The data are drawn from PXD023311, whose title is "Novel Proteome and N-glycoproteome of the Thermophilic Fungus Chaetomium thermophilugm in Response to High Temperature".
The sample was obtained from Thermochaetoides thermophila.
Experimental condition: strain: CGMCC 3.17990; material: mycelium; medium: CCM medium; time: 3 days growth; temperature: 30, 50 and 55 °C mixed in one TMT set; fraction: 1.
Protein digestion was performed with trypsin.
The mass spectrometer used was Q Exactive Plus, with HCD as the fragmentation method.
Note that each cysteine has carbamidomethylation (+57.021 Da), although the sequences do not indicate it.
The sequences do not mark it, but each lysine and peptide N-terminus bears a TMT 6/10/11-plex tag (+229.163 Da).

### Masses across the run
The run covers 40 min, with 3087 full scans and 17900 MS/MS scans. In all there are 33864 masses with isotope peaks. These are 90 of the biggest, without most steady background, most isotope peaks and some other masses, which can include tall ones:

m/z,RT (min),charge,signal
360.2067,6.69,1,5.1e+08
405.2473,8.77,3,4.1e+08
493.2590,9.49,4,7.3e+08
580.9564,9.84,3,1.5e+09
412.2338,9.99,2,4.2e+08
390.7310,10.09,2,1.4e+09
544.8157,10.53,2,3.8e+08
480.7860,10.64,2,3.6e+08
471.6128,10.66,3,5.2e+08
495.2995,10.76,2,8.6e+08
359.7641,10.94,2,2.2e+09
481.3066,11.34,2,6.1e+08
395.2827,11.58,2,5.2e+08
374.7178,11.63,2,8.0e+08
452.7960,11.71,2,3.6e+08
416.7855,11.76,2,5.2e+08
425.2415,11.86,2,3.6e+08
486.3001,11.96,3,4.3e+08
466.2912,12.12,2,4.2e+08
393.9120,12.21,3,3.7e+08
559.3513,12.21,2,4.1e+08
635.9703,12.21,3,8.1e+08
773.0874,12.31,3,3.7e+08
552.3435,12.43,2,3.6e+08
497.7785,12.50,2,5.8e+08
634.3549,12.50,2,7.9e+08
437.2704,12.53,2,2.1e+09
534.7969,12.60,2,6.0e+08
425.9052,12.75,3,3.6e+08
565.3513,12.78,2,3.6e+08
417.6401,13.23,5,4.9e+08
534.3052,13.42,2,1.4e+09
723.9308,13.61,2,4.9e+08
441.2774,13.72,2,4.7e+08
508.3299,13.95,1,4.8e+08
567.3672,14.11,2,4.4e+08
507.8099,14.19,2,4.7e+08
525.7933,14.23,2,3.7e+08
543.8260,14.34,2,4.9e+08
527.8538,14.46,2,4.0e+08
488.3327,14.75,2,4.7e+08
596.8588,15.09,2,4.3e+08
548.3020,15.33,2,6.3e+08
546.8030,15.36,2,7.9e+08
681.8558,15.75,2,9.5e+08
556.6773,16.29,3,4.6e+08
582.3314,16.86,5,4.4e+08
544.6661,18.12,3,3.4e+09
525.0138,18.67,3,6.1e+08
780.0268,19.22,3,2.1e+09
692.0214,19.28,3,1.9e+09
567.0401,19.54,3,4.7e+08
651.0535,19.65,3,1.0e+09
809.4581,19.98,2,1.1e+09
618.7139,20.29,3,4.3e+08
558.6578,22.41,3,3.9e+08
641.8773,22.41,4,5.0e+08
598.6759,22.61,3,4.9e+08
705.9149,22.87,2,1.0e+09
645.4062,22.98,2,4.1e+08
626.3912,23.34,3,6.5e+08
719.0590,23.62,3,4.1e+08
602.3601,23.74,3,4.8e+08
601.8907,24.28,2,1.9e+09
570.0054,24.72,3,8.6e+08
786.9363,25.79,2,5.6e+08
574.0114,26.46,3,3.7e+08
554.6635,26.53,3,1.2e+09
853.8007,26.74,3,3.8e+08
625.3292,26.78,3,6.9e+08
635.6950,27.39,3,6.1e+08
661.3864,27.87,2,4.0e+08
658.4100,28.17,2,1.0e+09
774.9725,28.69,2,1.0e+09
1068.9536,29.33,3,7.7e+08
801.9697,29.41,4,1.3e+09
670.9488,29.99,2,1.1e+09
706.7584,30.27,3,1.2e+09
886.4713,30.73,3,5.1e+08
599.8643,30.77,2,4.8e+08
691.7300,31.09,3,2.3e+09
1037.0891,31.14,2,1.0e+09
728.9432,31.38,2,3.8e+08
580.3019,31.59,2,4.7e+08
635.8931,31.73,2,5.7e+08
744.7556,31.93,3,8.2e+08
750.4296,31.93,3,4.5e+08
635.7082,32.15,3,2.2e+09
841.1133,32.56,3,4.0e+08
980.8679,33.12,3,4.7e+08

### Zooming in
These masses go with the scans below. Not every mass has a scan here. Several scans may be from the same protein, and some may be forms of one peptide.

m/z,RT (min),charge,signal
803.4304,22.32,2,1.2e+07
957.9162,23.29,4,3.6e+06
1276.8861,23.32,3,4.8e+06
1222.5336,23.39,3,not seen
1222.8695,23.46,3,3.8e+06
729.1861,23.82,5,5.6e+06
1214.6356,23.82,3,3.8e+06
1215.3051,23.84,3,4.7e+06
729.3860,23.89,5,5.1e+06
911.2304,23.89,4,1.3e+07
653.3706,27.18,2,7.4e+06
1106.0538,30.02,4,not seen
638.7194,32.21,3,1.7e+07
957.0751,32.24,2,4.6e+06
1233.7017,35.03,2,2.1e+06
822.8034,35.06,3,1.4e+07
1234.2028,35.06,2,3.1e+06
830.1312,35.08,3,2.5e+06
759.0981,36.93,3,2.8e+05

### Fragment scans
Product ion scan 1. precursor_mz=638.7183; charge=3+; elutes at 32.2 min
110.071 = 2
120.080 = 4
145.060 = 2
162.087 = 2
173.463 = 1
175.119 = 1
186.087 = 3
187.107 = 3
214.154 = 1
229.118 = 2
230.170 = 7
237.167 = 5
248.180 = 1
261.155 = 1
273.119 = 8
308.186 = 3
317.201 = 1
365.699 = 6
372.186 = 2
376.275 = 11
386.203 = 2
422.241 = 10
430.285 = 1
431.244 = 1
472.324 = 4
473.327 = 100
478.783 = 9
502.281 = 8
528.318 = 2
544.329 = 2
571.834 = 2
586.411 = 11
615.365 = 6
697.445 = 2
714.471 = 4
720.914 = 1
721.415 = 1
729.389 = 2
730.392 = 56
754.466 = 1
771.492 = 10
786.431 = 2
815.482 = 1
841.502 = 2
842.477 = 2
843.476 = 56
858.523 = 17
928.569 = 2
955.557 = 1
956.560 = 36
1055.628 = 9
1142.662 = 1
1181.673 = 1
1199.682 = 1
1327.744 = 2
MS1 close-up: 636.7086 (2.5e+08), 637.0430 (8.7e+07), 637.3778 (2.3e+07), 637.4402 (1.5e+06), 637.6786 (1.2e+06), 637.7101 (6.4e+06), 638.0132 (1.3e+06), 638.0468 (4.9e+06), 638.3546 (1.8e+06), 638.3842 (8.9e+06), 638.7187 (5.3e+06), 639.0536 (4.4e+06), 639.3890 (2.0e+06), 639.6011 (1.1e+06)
Peak labels:
y1 +K	376.28
y2 +P	473.33
y2(2+)	237.17
y3 +L	586.41
y4 +Q	714.47
y5 +G	771.49
y6 +S	858.52
b1 +S	317.20
b2 +N	431.24
b3 +A	502.28
b4 +I	615.37
b5 +D	730.39
b6 +L	843.48
b7 +L	956.56
b8 +V	1055.63
b9 +S	1142.66
b10 +G	1199.68
b11 +Q	1327.74
y4-NH3	697.45
y5-NH3	754.47
y6-NH3	841.50
b10-H2O	1181.67
a6	815.48
a7	928.57
int(SG)	145.06
int(NA)	186.09
int(VS)	187.11
int(ID)	229.12
int(SGQ)	273.12
int(VSGQ)	372.19
int(SGQL)	386.20
intact tag	230.17
Proposed peptide: SNAIDLLVSGQLPK at M+1
Chance of being right: 99%

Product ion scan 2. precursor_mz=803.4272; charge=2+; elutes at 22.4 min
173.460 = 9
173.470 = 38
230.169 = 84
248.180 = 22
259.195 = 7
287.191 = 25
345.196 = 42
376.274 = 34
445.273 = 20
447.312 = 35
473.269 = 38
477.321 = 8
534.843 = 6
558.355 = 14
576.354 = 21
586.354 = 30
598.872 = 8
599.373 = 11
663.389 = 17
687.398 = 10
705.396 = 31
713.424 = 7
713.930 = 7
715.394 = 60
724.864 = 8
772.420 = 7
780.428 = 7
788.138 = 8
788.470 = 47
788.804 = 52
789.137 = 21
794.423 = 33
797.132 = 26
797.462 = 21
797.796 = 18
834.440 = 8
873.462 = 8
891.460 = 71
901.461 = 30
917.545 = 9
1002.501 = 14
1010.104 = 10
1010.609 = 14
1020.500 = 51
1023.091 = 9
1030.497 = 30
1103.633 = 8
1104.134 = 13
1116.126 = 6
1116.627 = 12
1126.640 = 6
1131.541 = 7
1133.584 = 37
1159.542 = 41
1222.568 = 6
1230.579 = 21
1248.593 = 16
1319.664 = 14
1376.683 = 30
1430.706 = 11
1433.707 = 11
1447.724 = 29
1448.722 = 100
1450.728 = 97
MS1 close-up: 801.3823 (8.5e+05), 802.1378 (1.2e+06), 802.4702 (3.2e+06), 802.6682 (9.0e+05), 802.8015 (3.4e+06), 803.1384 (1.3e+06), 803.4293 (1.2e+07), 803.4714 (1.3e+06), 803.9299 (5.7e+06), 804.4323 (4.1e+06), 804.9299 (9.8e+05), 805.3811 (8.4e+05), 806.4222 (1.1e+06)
Peak labels:
y1 +K	376.27
y2 +A	447.31
y3 +E	576.35
y4 +E	705.40
y5 +E	834.44
y6 +G	891.46
y7 +E	1020.50
y8 +L	1133.58
y9 +W	1319.66
b1 +G	287.19
b2 +W	473.27
b3 +L	586.35
b4 +E	715.39
b5 +G	772.42
b6 +E	901.46
b7 +E	1030.50
b8 +E	1159.54
b9 +A	1230.58
a1	259.20
a2	445.27
a3	558.36
a4	687.40
a6	873.46
a7	1002.50
a8	1131.54
precursor-H2O(2+)	794.42
intact tag	230.17
Proposed peptide: GWLEGEEEAK
Chance of being right: 99%

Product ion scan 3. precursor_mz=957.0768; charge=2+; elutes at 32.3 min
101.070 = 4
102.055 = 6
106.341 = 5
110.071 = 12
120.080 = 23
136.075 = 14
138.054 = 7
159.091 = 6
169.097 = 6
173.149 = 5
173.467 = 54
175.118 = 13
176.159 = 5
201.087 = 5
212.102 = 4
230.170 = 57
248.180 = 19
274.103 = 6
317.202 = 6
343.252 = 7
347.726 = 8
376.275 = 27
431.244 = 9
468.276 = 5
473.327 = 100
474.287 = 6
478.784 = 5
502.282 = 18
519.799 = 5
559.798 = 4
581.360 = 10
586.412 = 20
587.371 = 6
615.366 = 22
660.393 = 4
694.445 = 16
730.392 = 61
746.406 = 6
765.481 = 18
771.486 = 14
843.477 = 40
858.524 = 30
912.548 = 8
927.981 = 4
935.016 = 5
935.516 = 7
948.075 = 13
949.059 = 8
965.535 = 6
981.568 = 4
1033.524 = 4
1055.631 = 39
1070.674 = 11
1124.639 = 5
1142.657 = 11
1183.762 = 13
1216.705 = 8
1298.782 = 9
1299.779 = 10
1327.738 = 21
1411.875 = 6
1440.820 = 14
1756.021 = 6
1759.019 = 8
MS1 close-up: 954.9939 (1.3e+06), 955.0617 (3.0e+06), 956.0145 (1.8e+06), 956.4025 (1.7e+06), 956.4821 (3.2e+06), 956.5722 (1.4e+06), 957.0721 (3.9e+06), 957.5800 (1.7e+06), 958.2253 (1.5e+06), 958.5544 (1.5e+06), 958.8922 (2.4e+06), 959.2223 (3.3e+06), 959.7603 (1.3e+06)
Peak labels:
y1 +K	376.28
y2 +P	473.33
y3 +L	586.41
y5 +GQ	771.49
y6 +S	858.52
y8 +LV	1070.67
y9 +L	1183.76
y10 +D	1298.78
y11 +I	1411.88
b1 +S	317.20
b2 +N	431.24
b3 +A	502.28
b4 +I	615.37
b5 +D	730.39
b6 +L	843.48
b8 +LV	1055.63
b9 +S	1142.66
b11 +GQ	1327.74
b12 +L	1440.82
b9-H2O	1124.64
a3	474.29
a4	587.37
precursor-H2O(2+)	948.08
Q immonium	101.07
intact tag	230.17
y10+i	1299.78
Proposed peptide: SNAIDLLVSGQLPK
Chance of being right: 99%

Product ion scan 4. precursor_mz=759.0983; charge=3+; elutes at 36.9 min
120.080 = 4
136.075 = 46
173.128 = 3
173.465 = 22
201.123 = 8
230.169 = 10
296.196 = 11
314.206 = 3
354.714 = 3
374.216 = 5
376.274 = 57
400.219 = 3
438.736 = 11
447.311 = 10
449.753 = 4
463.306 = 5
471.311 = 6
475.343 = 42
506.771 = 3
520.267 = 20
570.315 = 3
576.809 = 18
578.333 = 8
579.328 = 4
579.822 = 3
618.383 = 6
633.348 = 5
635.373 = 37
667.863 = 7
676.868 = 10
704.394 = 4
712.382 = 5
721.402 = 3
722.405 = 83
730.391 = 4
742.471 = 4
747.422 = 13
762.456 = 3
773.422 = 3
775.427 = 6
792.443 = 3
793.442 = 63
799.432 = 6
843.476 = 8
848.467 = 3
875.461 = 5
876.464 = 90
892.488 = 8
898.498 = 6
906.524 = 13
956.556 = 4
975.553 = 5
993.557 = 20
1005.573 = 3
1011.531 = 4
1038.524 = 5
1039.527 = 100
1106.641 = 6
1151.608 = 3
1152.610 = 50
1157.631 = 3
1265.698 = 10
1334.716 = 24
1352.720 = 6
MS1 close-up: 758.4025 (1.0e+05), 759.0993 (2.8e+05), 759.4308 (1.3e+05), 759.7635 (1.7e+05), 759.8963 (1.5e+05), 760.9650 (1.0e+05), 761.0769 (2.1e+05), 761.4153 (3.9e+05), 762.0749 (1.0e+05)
Peak labels:
y1 +K	376.27
y2 +S	463.31
y3 +N[Deamidated]	578.33
y6 +SNI	892.49
y7 +I	1005.57
b6	730.39
b7 +L	843.48
b8 +L	956.56
b10 +NS	1157.63
y6-NH3	875.46
b6-H2O	712.38
intact tag	230.17
Proposed peptide: AGDGLSLLNSLISNIN[Deamidated]SK
Chance of being right: 70%

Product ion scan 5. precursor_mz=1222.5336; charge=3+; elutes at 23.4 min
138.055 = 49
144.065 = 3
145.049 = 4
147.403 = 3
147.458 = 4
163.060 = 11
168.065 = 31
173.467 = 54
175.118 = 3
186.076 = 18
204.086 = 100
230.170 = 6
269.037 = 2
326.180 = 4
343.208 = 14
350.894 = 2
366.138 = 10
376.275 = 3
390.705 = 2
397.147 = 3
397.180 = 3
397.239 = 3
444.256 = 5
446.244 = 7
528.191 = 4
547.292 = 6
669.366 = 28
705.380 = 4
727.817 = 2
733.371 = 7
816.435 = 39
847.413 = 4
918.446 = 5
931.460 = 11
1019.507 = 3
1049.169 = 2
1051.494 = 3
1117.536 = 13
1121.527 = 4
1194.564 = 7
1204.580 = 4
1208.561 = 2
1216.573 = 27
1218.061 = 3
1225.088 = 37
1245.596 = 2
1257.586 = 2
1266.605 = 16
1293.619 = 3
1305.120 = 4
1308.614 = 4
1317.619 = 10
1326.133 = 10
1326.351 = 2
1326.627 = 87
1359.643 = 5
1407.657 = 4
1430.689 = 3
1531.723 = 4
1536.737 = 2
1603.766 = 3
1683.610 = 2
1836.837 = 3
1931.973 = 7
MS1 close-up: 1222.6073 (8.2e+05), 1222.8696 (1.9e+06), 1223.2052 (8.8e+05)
Peak labels:
y1 +R	175.12
y3 +PA	343.21
y4 +T	444.26
y6 +PQ	669.37
y7 +F	816.44
y8 +D	931.46
y9 +W	1117.54
y10 +Q	1245.60
y11 +N	1359.64
y12 +A	1430.69
y13 +T	1531.72
b2 +SE	446.24
b3 +T	547.29
b4 +W	733.37
b5 +N	847.41
b6 +A	918.45
b7 +T	1019.51
b9 +AN	1204.58
y3-NH3	326.18
a4	705.38
ox HexNAc fragment	138.06
ox HexNAc fragment	144.07
ox HexNAc-2H2O	168.07
ox HexNAc-H2O	186.08
ox HexNAc	204.09
ox HexHexNAc	366.14
ox Hex2HexNAc	528.19
Y0(2+)	1225.09
Y1(2+)	1326.63
intact tag	230.17
Proposed peptide: SETWN[Glycan:HexNAc2Hex5]ATANQWDFPQTPAR
Chance of being right: 90%

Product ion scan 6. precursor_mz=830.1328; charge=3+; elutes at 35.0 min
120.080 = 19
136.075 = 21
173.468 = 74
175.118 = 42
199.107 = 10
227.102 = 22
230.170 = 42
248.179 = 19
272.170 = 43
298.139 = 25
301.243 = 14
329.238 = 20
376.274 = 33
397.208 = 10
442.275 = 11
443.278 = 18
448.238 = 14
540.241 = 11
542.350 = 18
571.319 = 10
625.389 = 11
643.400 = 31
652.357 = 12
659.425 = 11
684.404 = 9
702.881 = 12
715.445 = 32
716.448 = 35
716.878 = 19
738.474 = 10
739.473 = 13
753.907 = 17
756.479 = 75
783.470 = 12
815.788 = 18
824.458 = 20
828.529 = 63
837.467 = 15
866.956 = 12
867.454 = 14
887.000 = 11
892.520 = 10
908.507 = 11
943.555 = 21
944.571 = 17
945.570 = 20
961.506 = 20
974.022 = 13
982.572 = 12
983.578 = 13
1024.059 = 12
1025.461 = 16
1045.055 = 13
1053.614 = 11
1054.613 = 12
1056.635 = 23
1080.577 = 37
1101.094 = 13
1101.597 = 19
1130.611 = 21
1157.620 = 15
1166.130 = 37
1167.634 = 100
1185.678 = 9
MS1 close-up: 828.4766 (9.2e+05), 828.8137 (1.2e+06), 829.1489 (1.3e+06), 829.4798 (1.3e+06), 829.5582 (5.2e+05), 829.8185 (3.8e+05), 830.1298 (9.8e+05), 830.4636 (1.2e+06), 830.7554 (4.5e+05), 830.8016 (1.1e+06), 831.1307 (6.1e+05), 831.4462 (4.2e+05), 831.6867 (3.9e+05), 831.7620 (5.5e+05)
Peak labels:
y1 +R	175.12
y7	715.45
y8 +I	828.53
y9 +D	943.56
y10 +I	1056.64
y11 +E	1185.68
y14(2+) +AVE[Cation:Na]	753.91
y16(2+) +PE	866.96
y18(2+) +TI	974.02
y20(2+) +NV	1080.58
b1 +V	329.24
b2 +N	443.28
b3 +V	542.35
b4 +T	643.40
b5 +I	756.48
b7 +PE	982.57
b8 +A	1053.61
b4-H2O	625.39
b5-H2O	738.47
a1	301.24
precursor-NH3(3+)	824.46
int(PEA)	298.14
int(PEAV)	397.21
intact tag	230.17
y16(2+)+i	867.45
b7+i	983.58
b8+i	1054.61
Proposed peptide: VNVTIPEAVEEIDIGGVTLIR, carrying a sodium ion in place of a proton (+21.982 Da) at an undetermined site
Chance of being right: 90%

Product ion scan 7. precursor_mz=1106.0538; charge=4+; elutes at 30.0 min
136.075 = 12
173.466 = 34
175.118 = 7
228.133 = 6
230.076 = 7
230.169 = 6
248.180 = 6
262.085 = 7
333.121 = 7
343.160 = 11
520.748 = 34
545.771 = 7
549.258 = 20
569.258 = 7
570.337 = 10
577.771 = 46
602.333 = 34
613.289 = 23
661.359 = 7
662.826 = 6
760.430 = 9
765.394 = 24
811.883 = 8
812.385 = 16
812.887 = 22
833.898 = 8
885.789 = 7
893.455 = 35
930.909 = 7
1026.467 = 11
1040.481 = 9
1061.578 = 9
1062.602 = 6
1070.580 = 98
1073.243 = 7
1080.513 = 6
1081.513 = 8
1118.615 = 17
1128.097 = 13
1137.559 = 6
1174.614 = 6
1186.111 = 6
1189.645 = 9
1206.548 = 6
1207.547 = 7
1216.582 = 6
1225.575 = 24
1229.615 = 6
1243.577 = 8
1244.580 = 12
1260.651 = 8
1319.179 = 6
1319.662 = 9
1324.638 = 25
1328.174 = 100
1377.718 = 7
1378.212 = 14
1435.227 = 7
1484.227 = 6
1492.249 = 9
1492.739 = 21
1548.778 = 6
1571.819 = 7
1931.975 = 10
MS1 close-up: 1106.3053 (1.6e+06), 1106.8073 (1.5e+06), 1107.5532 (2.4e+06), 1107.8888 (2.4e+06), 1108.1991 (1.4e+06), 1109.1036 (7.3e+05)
Peak labels:
y1 +R	175.12
y6	661.36
y7 +V	760.43
y10 +STL	1061.58
y11 +G	1118.62
y12 +A	1189.65
y18(2+)	1070.58
y19(2+) +D	1128.10
y23(2+)	1328.17
y23(3+)	885.79
y24(2+) +V	1377.72
y25(2+) +D	1435.23
y26(2+) +N	1492.25
y27(2+) +L	1548.78
b4	602.33
b5 +Y	765.39
b6 +Q	893.46
b7 +M[Oxidation]	1040.48
b10 +GGA	1225.58
b11 +V	1324.64
y23-H2O(2+)	1319.18
y23-NH3(2+)	1319.66
b10-H2O	1207.55
int(LN)	228.13
int(ND)	230.08
int(M[Oxidation]GG)	262.09
int(QM[Oxidation]G)	333.12
int(LND)	343.16
Y immonium	136.08
intact tag	230.17
y24(2+)+i	1378.21
y26(2+)+i	1492.74
Proposed peptide: ESGVYQM[Oxidation]GGAVLNDVPTSDDPKDFSFAGSTLVVQATSR at M+1
Chance of being right: 90%

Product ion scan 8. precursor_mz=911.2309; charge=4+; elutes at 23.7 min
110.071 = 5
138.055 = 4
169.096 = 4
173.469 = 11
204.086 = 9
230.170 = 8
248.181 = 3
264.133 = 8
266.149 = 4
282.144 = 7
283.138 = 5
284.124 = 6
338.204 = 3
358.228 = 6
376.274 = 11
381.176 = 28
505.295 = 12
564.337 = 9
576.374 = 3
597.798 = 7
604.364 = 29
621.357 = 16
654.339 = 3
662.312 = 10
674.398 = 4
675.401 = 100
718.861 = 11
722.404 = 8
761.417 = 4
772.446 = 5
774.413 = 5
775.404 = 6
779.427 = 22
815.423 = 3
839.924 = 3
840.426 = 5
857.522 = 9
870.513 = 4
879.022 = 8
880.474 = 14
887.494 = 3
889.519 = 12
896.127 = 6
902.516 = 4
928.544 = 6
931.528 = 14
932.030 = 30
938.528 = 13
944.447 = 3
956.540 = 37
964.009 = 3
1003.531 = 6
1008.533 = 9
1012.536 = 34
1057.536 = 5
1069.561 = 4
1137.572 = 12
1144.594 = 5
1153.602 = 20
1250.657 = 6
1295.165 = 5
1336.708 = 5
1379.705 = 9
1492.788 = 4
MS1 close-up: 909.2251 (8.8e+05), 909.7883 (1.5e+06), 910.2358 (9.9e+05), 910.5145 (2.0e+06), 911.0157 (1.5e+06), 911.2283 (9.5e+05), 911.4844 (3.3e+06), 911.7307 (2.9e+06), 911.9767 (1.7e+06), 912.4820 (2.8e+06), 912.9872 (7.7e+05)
Peak labels:
y1 +K	376.27
y3 +GM	564.34
y4 +G	621.36
y5 +T	722.40
y6 +G	779.43
y7 +T	880.47
y8 +Q	1008.53
y9 +E	1137.57
y10 +I	1250.66
y11 +E	1379.71
y12 +I	1492.79
y13(2+) +H	815.42
y16(2+) +PVT	964.01
y17(2+) +P	1012.54
y18(2+) +N	1069.56
y20(2+) +PA	1153.60
y23(2+) +PAD	1295.17
y24(3+) +P	896.13
b1 +Q	358.23
b2 +F	505.30
b3 +V	604.36
b4 +A	675.40
b5 +P	772.45
b7 +PS	956.54
b11	1336.71
y6-H2O	761.42
y17-H2O(2+)	1003.53
y20-H2O(2+)	1144.59
b7-H2O	938.53
a3	576.37
a7	928.54
int(AP)	169.10
int(PPS-H2O)	264.13
int(APP)	266.15
int(PPS)	282.14
int(PAN)	283.14
int(PAD)	284.12
int(PPAD)	381.18
H immonium	110.07
intact tag	230.17
Proposed peptide: QFVAPPSPPADPANPPVTHIEIEQTGTGGMK
Chance of being right: 99%

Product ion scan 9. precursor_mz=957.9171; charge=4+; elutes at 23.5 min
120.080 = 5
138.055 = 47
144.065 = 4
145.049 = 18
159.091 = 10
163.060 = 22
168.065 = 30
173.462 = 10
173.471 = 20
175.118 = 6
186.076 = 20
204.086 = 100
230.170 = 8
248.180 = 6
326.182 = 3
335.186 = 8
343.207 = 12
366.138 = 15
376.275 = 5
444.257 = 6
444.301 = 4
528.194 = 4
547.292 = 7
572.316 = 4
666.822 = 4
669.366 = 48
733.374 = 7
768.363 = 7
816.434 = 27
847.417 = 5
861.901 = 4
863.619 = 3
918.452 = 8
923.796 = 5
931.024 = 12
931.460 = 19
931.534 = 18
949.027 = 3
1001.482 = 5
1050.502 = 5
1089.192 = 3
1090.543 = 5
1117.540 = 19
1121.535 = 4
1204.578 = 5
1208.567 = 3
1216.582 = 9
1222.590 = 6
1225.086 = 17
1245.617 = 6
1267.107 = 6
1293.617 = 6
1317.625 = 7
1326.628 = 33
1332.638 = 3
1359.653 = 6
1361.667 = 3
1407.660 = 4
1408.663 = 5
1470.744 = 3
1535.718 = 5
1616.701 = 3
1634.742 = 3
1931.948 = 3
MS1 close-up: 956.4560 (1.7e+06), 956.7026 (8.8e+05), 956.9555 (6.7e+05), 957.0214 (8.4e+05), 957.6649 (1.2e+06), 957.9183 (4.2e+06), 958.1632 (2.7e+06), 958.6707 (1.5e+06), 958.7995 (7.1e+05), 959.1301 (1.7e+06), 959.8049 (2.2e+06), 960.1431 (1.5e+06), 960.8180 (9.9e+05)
Peak labels:
y1 +R	175.12
y3 +PA	343.21
y4 +T	444.26
y5 +Q	572.32
y6 +P	669.37
y6(2+)	335.19
y7 +F	816.43
y8 +D	931.46
y9 +W	1117.54
y10 +Q	1245.62
y11 +N	1359.65
b3 +SET	547.29
b4 +W	733.37
b5 +N	847.42
b6 +A	918.45
b8 +TA	1090.54
b9 +N	1204.58
b10 +Q	1332.64
y3-NH3	326.18
b7-H2O	1001.48
b12-NH3	1616.70
ox HexNAc fragment	138.06
ox HexNAc fragment	144.07
ox HexNAc-2H2O	168.07
ox HexNAc-H2O	186.08
ox HexNAc	204.09
ox HexHexNAc	366.14
ox Hex2HexNAc	528.19
Y0(2+)	1225.09
Y1(2+)	1326.63
F immonium	120.08
W immonium	159.09
intact tag	230.17
Proposed peptide: SETWN[Glycan:HexNAc2Hex6]ATANQWDFPQTPAR at M+1
Chance of being right: 90%

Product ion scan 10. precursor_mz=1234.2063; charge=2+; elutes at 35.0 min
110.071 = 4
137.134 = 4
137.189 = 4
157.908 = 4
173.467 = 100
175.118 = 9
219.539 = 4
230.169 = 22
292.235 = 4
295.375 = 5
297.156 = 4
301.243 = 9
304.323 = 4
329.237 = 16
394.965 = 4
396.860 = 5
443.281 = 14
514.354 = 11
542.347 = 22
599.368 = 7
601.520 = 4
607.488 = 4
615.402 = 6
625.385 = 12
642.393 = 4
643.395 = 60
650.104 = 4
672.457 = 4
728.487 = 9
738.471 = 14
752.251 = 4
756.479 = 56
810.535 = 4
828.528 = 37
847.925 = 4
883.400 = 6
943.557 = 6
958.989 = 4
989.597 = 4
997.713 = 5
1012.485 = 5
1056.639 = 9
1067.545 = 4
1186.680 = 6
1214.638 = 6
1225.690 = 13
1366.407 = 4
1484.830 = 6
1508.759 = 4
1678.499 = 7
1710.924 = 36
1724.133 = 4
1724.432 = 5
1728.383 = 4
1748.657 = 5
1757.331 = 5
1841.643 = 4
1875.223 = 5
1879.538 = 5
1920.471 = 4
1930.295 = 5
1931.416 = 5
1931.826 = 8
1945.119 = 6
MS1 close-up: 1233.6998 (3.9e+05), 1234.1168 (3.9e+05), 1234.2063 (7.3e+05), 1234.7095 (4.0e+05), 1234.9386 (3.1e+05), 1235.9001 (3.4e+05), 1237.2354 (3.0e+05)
Peak labels:
y1 +R	175.12
y8	828.53
y9 +D	943.56
y10 +I	1056.64
y14	1484.83
y16 +PE	1710.92
b1 +V	329.24
b2 +N	443.28
b3 +V	542.35
b4 +T	643.40
b5 +I	756.48
b4-H2O	625.39
b5-H2O	738.47
a1	301.24
a3	514.35
a4	615.40
a5	728.49
intact tag	230.17
Proposed peptide: VNVTIPEAVEEIDIGGVTLIR at M+1
Chance of being right: 99%

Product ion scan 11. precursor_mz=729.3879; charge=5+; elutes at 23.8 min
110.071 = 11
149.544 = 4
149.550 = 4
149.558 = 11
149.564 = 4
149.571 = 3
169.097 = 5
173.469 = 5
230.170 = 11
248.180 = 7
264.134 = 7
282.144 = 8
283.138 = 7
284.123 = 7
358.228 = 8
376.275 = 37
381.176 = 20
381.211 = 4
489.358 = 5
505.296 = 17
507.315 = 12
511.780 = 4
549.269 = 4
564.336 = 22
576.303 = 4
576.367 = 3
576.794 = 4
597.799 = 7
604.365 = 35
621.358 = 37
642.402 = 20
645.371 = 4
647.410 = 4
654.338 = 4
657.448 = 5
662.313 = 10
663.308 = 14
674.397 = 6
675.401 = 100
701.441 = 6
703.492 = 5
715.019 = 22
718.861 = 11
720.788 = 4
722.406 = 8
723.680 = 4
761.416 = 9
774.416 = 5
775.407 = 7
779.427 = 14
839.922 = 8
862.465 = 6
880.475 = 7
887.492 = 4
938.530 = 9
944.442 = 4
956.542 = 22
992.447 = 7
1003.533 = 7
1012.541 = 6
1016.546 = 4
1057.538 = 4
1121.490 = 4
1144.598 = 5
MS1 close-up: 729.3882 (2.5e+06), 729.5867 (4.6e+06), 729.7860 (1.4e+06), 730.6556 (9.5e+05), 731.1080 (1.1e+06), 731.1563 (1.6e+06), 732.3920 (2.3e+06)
Peak labels:
y1 +K	376.28
y2 +M	507.32
y3 +G	564.34
y4 +G	621.36
y5 +T	722.41
y6 +G	779.43
y7 +T	880.48
y17(2+)	1012.54
b1 +Q	358.23
b2 +F	505.30
b3 +V	604.37
b4 +A	675.40
b7 +PPS	956.54
y6-H2O	761.42
y6-H2O(2+)	381.21
y7-H2O	862.47
y17-H2O(2+)	1003.53
y20-H2O(2+)	1144.60
b7-H2O	938.53
a3	576.37
a4	647.41
int(AP)	169.10
int(PPS-H2O)	264.13
int(PPS)	282.14
int(PAN)	283.14
int(PAD)	284.12
int(PPAD)	381.18
int(PPADPA)	549.27
int(PPVTHI)	645.37
H immonium	110.07
intact tag	230.17
Proposed peptide: QFVAPPSPPADPANPPVTHIEIEQTGTGGMK at M+1
Chance of being right: 85%

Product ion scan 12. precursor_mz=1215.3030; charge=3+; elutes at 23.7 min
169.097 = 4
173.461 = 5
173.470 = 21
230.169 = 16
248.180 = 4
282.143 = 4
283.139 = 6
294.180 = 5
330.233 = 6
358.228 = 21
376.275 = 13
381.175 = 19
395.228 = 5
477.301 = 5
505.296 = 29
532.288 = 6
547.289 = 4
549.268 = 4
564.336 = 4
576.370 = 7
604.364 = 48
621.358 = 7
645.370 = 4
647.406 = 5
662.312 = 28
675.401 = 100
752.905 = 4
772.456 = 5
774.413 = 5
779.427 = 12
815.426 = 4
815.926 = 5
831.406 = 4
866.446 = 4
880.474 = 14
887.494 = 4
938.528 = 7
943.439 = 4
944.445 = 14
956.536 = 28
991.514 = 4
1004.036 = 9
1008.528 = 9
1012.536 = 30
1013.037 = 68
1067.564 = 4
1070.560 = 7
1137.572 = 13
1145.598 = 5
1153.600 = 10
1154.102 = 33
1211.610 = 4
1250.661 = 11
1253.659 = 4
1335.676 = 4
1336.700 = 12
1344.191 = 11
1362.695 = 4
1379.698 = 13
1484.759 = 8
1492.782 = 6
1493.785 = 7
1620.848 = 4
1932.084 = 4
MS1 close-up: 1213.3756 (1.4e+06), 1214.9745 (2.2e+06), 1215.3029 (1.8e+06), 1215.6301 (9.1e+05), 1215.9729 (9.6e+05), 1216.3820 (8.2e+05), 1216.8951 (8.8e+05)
Peak labels:
y1 +K	376.28
y3 +GM	564.34
y4 +G	621.36
y6 +GT	779.43
y7 +T	880.47
y8 +Q	1008.53
y9 +E	1137.57
y10 +I	1250.66
y11 +E	1379.70
y12 +I	1492.78
y13(2+) +H	815.43
y17(2+)	1012.54
y20(2+) +PAN[Deamidated]	1154.10
y21(2+) +D	1211.61
y24(2+) +PPA	1344.19
y27(2+) +PPS	1484.76
b1 +Q	358.23
b2 +F	505.30
b3 +V	604.36
b4 +A	675.40
b5 +P	772.46
b7 +PS	956.54
b11	1336.70
b22(2+)	1253.66
y8-NH3	991.51
y24-NH3(2+)	1335.68
b7-H2O	938.53
a1	330.23
a2	477.30
a3	576.37
a4	647.41
int(AP)	169.10
int(PPS)	282.14
int(PPV)	294.18
int(PPAD)	381.18
int(PPVT)	395.23
int(PPVTH)	532.29
int(PPSPPA)	547.29
int(PPADPA)	549.27
int(PPVTHI)	645.37
intact tag	230.17
y13(2+)+i	815.93
y17(2+)+i	1013.04
y12+i	1493.79
Proposed peptide: QFVAPPSPPADPAN[Deamidated]PPVTHIEIEQTGTGGMK at M+1
Chance of being right: 85%

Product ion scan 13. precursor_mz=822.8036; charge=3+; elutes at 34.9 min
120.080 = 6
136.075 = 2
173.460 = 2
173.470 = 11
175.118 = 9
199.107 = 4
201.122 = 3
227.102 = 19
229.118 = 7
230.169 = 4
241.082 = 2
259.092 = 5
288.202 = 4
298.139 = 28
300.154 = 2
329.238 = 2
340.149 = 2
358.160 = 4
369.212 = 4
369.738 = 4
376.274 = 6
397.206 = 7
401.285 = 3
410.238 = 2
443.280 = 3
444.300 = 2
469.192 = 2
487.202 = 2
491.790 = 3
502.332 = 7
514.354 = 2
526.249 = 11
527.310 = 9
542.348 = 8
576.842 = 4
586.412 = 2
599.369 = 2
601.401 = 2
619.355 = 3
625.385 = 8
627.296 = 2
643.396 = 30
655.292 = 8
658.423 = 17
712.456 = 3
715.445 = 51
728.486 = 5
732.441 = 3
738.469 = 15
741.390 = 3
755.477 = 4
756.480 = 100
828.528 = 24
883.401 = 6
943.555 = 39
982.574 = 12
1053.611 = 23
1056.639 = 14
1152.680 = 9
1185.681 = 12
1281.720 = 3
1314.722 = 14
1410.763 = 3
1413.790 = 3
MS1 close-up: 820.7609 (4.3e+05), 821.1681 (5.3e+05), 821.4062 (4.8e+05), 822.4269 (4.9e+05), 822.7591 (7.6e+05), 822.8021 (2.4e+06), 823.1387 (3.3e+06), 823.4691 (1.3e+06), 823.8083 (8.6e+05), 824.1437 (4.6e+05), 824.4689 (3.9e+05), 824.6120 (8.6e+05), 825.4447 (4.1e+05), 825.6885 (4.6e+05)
Compared with scan 6, the neutral mass is about 21.99 Da lighter. Shared peaks include that scan's b7, b8, y1, y7, y8, y9, y10 and y11.
Peak labels:
y1 +R	175.12
y2 +I	288.20
y3 +L	401.29
y4 +T	502.33
y5 +V	601.40
y6 +G	658.42
y7 +G	715.45
y8 +I	828.53
y9 +D	943.56
y10 +I	1056.64
y11 +E	1185.68
y12 +E	1314.72
y13 +V	1413.79
b1 +V	329.24
b2 +N	443.28
b3 +V	542.35
b4 +T	643.40
b5 +I	756.48
b7 +PE	982.57
b8 +A	1053.61
b9 +V	1152.68
b10 +E	1281.72
b11 +E	1410.76
b4-H2O	625.39
b5-H2O	738.47
a3	514.35
a5	728.49
int(PE-CO)	199.11
int(VT)	201.12
int(PE)	227.10
int(VE)	229.12
int(EE-H2O)	241.08
int(EE)	259.09
int(PEA)	298.14
int(EAV)	300.15
int(VEE-H2O)	340.15
int(VEE)	358.16
int(PEAV)	397.21
int(EEID)	487.20
int(PEAVE)	526.25
int(PEAVEE)	655.29
intact tag	230.17
Proposed peptide: VNVTIPEAVEEIDIGGVTLIR
Chance of being right: 99%

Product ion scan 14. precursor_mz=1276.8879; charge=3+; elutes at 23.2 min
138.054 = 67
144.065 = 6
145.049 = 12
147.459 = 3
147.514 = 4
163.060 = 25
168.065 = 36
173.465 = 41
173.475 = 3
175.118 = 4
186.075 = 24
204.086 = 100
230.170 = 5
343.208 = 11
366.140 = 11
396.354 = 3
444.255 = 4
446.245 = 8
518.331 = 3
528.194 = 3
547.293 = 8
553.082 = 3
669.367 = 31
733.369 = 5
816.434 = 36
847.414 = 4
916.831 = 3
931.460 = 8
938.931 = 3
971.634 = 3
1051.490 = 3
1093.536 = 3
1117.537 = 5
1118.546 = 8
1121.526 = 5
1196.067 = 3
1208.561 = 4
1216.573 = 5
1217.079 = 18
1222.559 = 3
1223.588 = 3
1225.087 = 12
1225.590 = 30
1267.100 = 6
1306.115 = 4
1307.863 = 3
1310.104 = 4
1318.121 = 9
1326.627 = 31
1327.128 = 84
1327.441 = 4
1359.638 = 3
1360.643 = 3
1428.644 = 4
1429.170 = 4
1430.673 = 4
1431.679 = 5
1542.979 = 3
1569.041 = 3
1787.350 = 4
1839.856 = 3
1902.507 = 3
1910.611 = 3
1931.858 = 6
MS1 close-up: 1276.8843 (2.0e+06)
Peak labels:
y1 +R	175.12
y3 +PA	343.21
y4 +T	444.26
y6 +PQ	669.37
y7 +F	816.43
y8 +D	931.46
y9 +W	1117.54
y11 +NQ	1359.64
y12 +A	1430.67
b2 +SE	446.25
b3 +T	547.29
b4 +W	733.37
b5 +N	847.41
ox HexNAc fragment	138.05
ox HexNAc fragment	144.07
ox HexNAc-2H2O	168.07
ox HexNAc-H2O	186.08
ox HexNAc	204.09
ox HexHexNAc	366.14
ox Hex2HexNAc	528.19
Y0(2+)	1225.09
Y1(2+)	1326.63
intact tag	230.17
y9+i	1118.55
Y0(2+)+i	1225.59
Y1(2+)+i	1327.13
y11+i	1360.64
y12+i	1431.68
Proposed peptide: SETWN[Glycan:HexNAc2Hex6]ATANQWDFPQTPAR at M+1
Chance of being right: 90%

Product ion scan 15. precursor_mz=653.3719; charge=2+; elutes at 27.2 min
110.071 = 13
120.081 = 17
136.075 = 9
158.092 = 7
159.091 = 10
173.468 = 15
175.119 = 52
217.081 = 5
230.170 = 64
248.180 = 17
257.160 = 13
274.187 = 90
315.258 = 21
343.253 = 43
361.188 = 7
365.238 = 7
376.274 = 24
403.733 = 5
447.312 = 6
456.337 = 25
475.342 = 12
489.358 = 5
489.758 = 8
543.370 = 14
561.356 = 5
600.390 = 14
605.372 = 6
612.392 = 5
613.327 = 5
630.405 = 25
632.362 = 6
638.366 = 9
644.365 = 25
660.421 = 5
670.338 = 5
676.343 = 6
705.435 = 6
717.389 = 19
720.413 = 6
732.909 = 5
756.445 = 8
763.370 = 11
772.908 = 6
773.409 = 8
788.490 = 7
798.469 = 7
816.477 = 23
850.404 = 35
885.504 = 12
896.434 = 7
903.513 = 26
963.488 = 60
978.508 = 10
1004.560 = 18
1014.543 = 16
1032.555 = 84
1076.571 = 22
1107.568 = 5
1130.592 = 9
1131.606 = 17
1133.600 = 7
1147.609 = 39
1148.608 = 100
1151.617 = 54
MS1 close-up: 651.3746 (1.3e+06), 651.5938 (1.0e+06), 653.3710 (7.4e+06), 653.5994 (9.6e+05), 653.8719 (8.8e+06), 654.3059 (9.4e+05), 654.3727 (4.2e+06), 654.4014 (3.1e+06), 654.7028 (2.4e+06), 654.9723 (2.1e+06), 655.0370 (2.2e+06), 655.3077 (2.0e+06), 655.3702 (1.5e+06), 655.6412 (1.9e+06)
Peak labels:
y1 +R	175.12
y2 +V	274.19
y5 +WSE	676.34
y6 +S	763.37
y7 +S	850.40
y8 +L	963.49
b1 +L	343.25
b2 +L	456.34
b3 +S	543.37
b4 +S	630.41
b5 +W	816.48
b6 +S	903.51
b7 +E	1032.56
y1-NH3	158.09
y2-NH3	257.16
b4-H2O	612.39
b5-H2O	798.47
b6-H2O	885.50
b7-H2O	1014.54
a1	315.26
a5	788.49
a7	1004.56
precursor-H2O(2+)	644.37
int(SE)	217.08
W immonium	159.09
intact tag	230.17
Proposed peptide: LLSSWSEVR
Chance of being right: 99%

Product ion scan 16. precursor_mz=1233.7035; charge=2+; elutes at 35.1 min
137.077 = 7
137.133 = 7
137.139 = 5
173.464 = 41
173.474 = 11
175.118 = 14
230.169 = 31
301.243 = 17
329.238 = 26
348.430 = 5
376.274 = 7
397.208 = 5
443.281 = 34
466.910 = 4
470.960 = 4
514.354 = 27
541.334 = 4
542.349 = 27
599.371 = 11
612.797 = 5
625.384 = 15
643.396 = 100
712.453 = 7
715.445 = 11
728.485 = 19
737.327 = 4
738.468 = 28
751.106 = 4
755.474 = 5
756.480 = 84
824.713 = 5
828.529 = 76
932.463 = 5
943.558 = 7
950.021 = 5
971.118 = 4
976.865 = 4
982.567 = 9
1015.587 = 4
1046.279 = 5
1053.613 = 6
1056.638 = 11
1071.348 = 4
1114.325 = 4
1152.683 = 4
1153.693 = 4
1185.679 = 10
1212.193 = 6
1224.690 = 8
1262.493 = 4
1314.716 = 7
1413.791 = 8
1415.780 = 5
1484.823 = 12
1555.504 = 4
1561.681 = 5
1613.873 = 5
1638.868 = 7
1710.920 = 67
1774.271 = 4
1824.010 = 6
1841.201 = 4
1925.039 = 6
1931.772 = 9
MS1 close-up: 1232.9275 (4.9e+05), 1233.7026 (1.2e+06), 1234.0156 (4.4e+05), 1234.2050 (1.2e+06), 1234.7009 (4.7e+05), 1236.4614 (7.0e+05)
Same neutral mass as scan 13, in a different charge state and at about the same time. Recurring here: scan 13's y1, y7, y8, y9, y10, y11, y12 and y13.
Peak labels:
y1 +R	175.12
y7	715.45
y8 +I	828.53
y9 +D	943.56
y10 +I	1056.64
y11 +E	1185.68
y12 +E	1314.72
y13 +V	1413.79
y14 +A	1484.82
y15 +E	1613.87
y16 +P	1710.92
y17 +I	1824.01
y18 +T	1925.04
b1 +V	329.24
b2 +N	443.28
b3 +V	542.35
b4 +T	643.40
b5 +I	756.48
b7 +PE	982.57
b8 +A	1053.61
b9 +V	1152.68
b13	1638.87
b4-H2O	625.38
b5-H2O	738.47
a1	301.24
a3	514.35
a5	728.49
precursor-H2O(2+)	1224.69
int(PEAV)	397.21
intact tag	230.17
b9+i	1153.69
Proposed peptide: VNVTIPEAVEEIDIGGVTLIR
Chance of being right: 99%

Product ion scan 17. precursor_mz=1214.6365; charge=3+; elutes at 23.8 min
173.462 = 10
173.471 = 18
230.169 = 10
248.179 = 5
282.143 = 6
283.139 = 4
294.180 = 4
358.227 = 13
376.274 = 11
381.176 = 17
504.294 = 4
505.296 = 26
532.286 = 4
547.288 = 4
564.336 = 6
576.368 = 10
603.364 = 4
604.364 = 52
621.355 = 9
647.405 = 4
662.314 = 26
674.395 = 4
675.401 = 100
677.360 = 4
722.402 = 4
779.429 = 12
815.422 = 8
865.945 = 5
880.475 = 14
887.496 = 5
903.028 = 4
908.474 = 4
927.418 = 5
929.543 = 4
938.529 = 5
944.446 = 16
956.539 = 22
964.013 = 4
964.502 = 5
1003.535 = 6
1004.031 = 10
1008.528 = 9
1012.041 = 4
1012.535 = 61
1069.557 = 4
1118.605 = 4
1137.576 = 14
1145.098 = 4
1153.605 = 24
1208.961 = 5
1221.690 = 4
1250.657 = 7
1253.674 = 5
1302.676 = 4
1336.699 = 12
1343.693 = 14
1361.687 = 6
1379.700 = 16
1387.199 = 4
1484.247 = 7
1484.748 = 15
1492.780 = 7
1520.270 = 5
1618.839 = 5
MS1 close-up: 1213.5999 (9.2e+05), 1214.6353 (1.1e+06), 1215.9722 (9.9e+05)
Same neutral mass as scan 8, in a different charge state and at about the same time. The peaks in common include scan 8's y10, y11, y12, y13(2+), y16(2+), y17(2+), y18(2+) and y20(2+).
Peak labels:
y1 +K	376.27
y3 +GM	564.34
y4 +G	621.36
y5 +T	722.40
y6 +G	779.43
y7 +T	880.48
y8 +Q	1008.53
y9 +E	1137.58
y10 +I	1250.66
y11 +E	1379.70
y12 +I	1492.78
y13(2+) +H	815.42
y14(2+) +T	865.95
y16(2+) +PV	964.01
y17(2+) +P	1012.54
y18(2+) +N	1069.56
y20(2+) +PA	1153.61
y24(2+)	1343.69
y25(2+) +S	1387.20
y27(2+) +PP	1484.25
b1 +Q	358.23
b2 +F	505.30
b3 +V	604.36
b4 +A	675.40
b7 +PPS	956.54
b10 +PPA	1221.69
b11 +D	1336.70
b14 +PAN	1618.84
y11-H2O	1361.69
y17-H2O(2+)	1003.54
y17-NH3(2+)	1004.03
y20-NH3(2+)	1145.10
b7-H2O	938.53
a3	576.37
a4	647.41
precursor-NH3(3+)	1208.96
int(PPS)	282.14
int(PAN)	283.14
int(PPV)	294.18
int(PPAD)	381.18
int(PPVTH)	532.29
int(PPSPPA)	547.29
int(PVTHIE)	677.36
intact tag	230.17
y27(2+)+i	1484.75
Proposed peptide: QFVAPPSPPADPANPPVTHIEIEQTGTGGMK
Chance of being right: 99%

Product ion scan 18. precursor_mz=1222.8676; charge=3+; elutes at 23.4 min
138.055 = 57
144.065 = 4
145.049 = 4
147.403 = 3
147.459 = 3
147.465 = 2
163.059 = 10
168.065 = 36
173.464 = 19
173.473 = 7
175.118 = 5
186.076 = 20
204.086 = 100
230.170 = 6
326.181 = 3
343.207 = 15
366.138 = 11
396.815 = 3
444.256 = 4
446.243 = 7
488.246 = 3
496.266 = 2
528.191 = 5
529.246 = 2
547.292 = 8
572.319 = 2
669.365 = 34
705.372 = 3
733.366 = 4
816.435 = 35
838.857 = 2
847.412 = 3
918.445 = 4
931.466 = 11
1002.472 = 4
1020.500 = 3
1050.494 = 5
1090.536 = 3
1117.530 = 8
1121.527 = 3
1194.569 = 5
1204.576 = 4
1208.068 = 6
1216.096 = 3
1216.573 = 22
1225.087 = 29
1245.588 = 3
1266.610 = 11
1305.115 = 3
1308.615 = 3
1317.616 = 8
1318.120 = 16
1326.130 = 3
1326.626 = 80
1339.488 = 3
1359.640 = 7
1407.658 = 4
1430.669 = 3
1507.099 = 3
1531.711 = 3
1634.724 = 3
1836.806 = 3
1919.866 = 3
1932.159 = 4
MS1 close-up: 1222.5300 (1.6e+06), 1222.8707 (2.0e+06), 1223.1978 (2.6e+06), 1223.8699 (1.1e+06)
Peak labels:
y1 +R	175.12
y3 +PA	343.21
y4 +T	444.26
y5 +Q	572.32
y6 +P	669.37
y7 +F	816.44
y8 +D	931.47
y9 +W	1117.53
y10 +Q	1245.59
y11 +N	1359.64
y12 +A	1430.67
y13 +T	1531.71
y17(2+)	1002.47
b2 +SE	446.24
b3 +T	547.29
b4 +W	733.37
b5 +N	847.41
b6 +A	918.45
b8 +TA	1090.54
b9 +N	1204.58
y3-NH3	326.18
a4	705.37
ox HexNAc fragment	138.06
ox HexNAc fragment	144.07
ox HexNAc-2H2O	168.07
ox HexNAc-H2O	186.08
ox HexNAc	204.09
ox HexHexNAc	366.14
ox Hex2HexNAc	528.19
Y0(2+)	1225.09
Y1(2+)	1326.63
intact tag	230.17
Proposed peptide: SETWN[Glycan:HexNAc2Hex5]ATANQWDFPQTPAR at M+1
Chance of being right: 90%

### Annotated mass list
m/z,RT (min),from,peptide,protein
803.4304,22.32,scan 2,GWLEGEEEAK,Lipocalin-like domain-containing protein (G0SDY3)
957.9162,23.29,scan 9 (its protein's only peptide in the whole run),SETWN[Glycan:HexNAc2Hex6]ATANQWDFPQTPAR at M+1,Putative cell wall protein (G0SFX7) (rests on one peptide)
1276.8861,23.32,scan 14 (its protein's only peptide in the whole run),SETWN[Glycan:HexNAc2Hex6]ATANQWDFPQTPAR at M+1,Putative cell wall protein (G0SFX7) (rests on one peptide)
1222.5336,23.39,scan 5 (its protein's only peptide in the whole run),SETWN[Glycan:HexNAc2Hex5]ATANQWDFPQTPAR,Putative cell wall protein (G0SFX7) (rests on one peptide)
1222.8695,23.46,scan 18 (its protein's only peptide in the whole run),SETWN[Glycan:HexNAc2Hex5]ATANQWDFPQTPAR at M+1,Putative cell wall protein (G0SFX7) (rests on one peptide)
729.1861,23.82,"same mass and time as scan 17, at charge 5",QFVAPPSPPADPANPPVTHIEIEQTGTGGMK,Lipocalin-like domain-containing protein (G0SDY3)
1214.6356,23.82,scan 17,QFVAPPSPPADPANPPVTHIEIEQTGTGGMK,Lipocalin-like domain-containing protein (G0SDY3)
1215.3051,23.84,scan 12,QFVAPPSPPADPAN[Deamidated]PPVTHIEIEQTGTGGMK at M+1,Lipocalin-like domain-containing protein (G0SDY3)
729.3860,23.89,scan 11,QFVAPPSPPADPANPPVTHIEIEQTGTGGMK at M+1,Lipocalin-like domain-containing protein (G0SDY3)
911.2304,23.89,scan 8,QFVAPPSPPADPANPPVTHIEIEQTGTGGMK,Lipocalin-like domain-containing protein (G0SDY3)
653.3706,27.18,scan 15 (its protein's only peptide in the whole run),LLSSWSEVR,Indole-diterpene biosynthesis protein PaxU (G0RYV3) (rests on one peptide)
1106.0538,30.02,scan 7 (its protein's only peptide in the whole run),ESGVYQM[Oxidation]GGAVLNDVPTSDDPKDFSFAGSTLVVQATSR at M+1,C2H2-type domain-containing protein (G0SEG7) (rests on one peptide)
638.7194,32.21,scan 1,SNAIDLLVSGQLPK at M+1,Putative bifunctional purine biosynthesis protein (G0SCN7)
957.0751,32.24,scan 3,SNAIDLLVSGQLPK,Putative bifunctional purine biosynthesis protein (G0SCN7)
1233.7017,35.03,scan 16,VNVTIPEAVEEIDIGGVTLIR,Putative bifunctional purine biosynthesis protein (G0SCN7)
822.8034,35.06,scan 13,VNVTIPEAVEEIDIGGVTLIR,Putative bifunctional purine biosynthesis protein (G0SCN7)
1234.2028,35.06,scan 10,VNVTIPEAVEEIDIGGVTLIR at M+1,Putative bifunctional purine biosynthesis protein (G0SCN7)
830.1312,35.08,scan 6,VNVTIPEAVEEIDIGGVTLIR with a sodium ion in place of a proton (+21.982 Da) (unlocalised),Putative bifunctional purine biosynthesis protein (G0SCN7)
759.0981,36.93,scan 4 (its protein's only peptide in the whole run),AGDGLSLLNSLISNIN[Deamidated]SK (uncertain),"ATP-dependent DNA helicase II subunit 1 (G0S575), if the peptide is right (rests on one peptide)"

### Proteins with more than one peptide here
- Scans 1, 3, 6, 10, 13 and 16: 2 peptides of Putative bifunctional purine biosynthesis protein (CTHT_0057880, G0SCN7, Chaetomium thermophilum). These scans cover residues 113-133 and 488-501 of its 593 residues.
- Scans 2, 8, 11, 12 and 17: 2 peptides of Lipocalin-like domain-containing protein (CTHT_0053430, G0SDY3, Chaetomium thermophilum). These scans cover residues 74-104 and 147-156 of its 217 residues.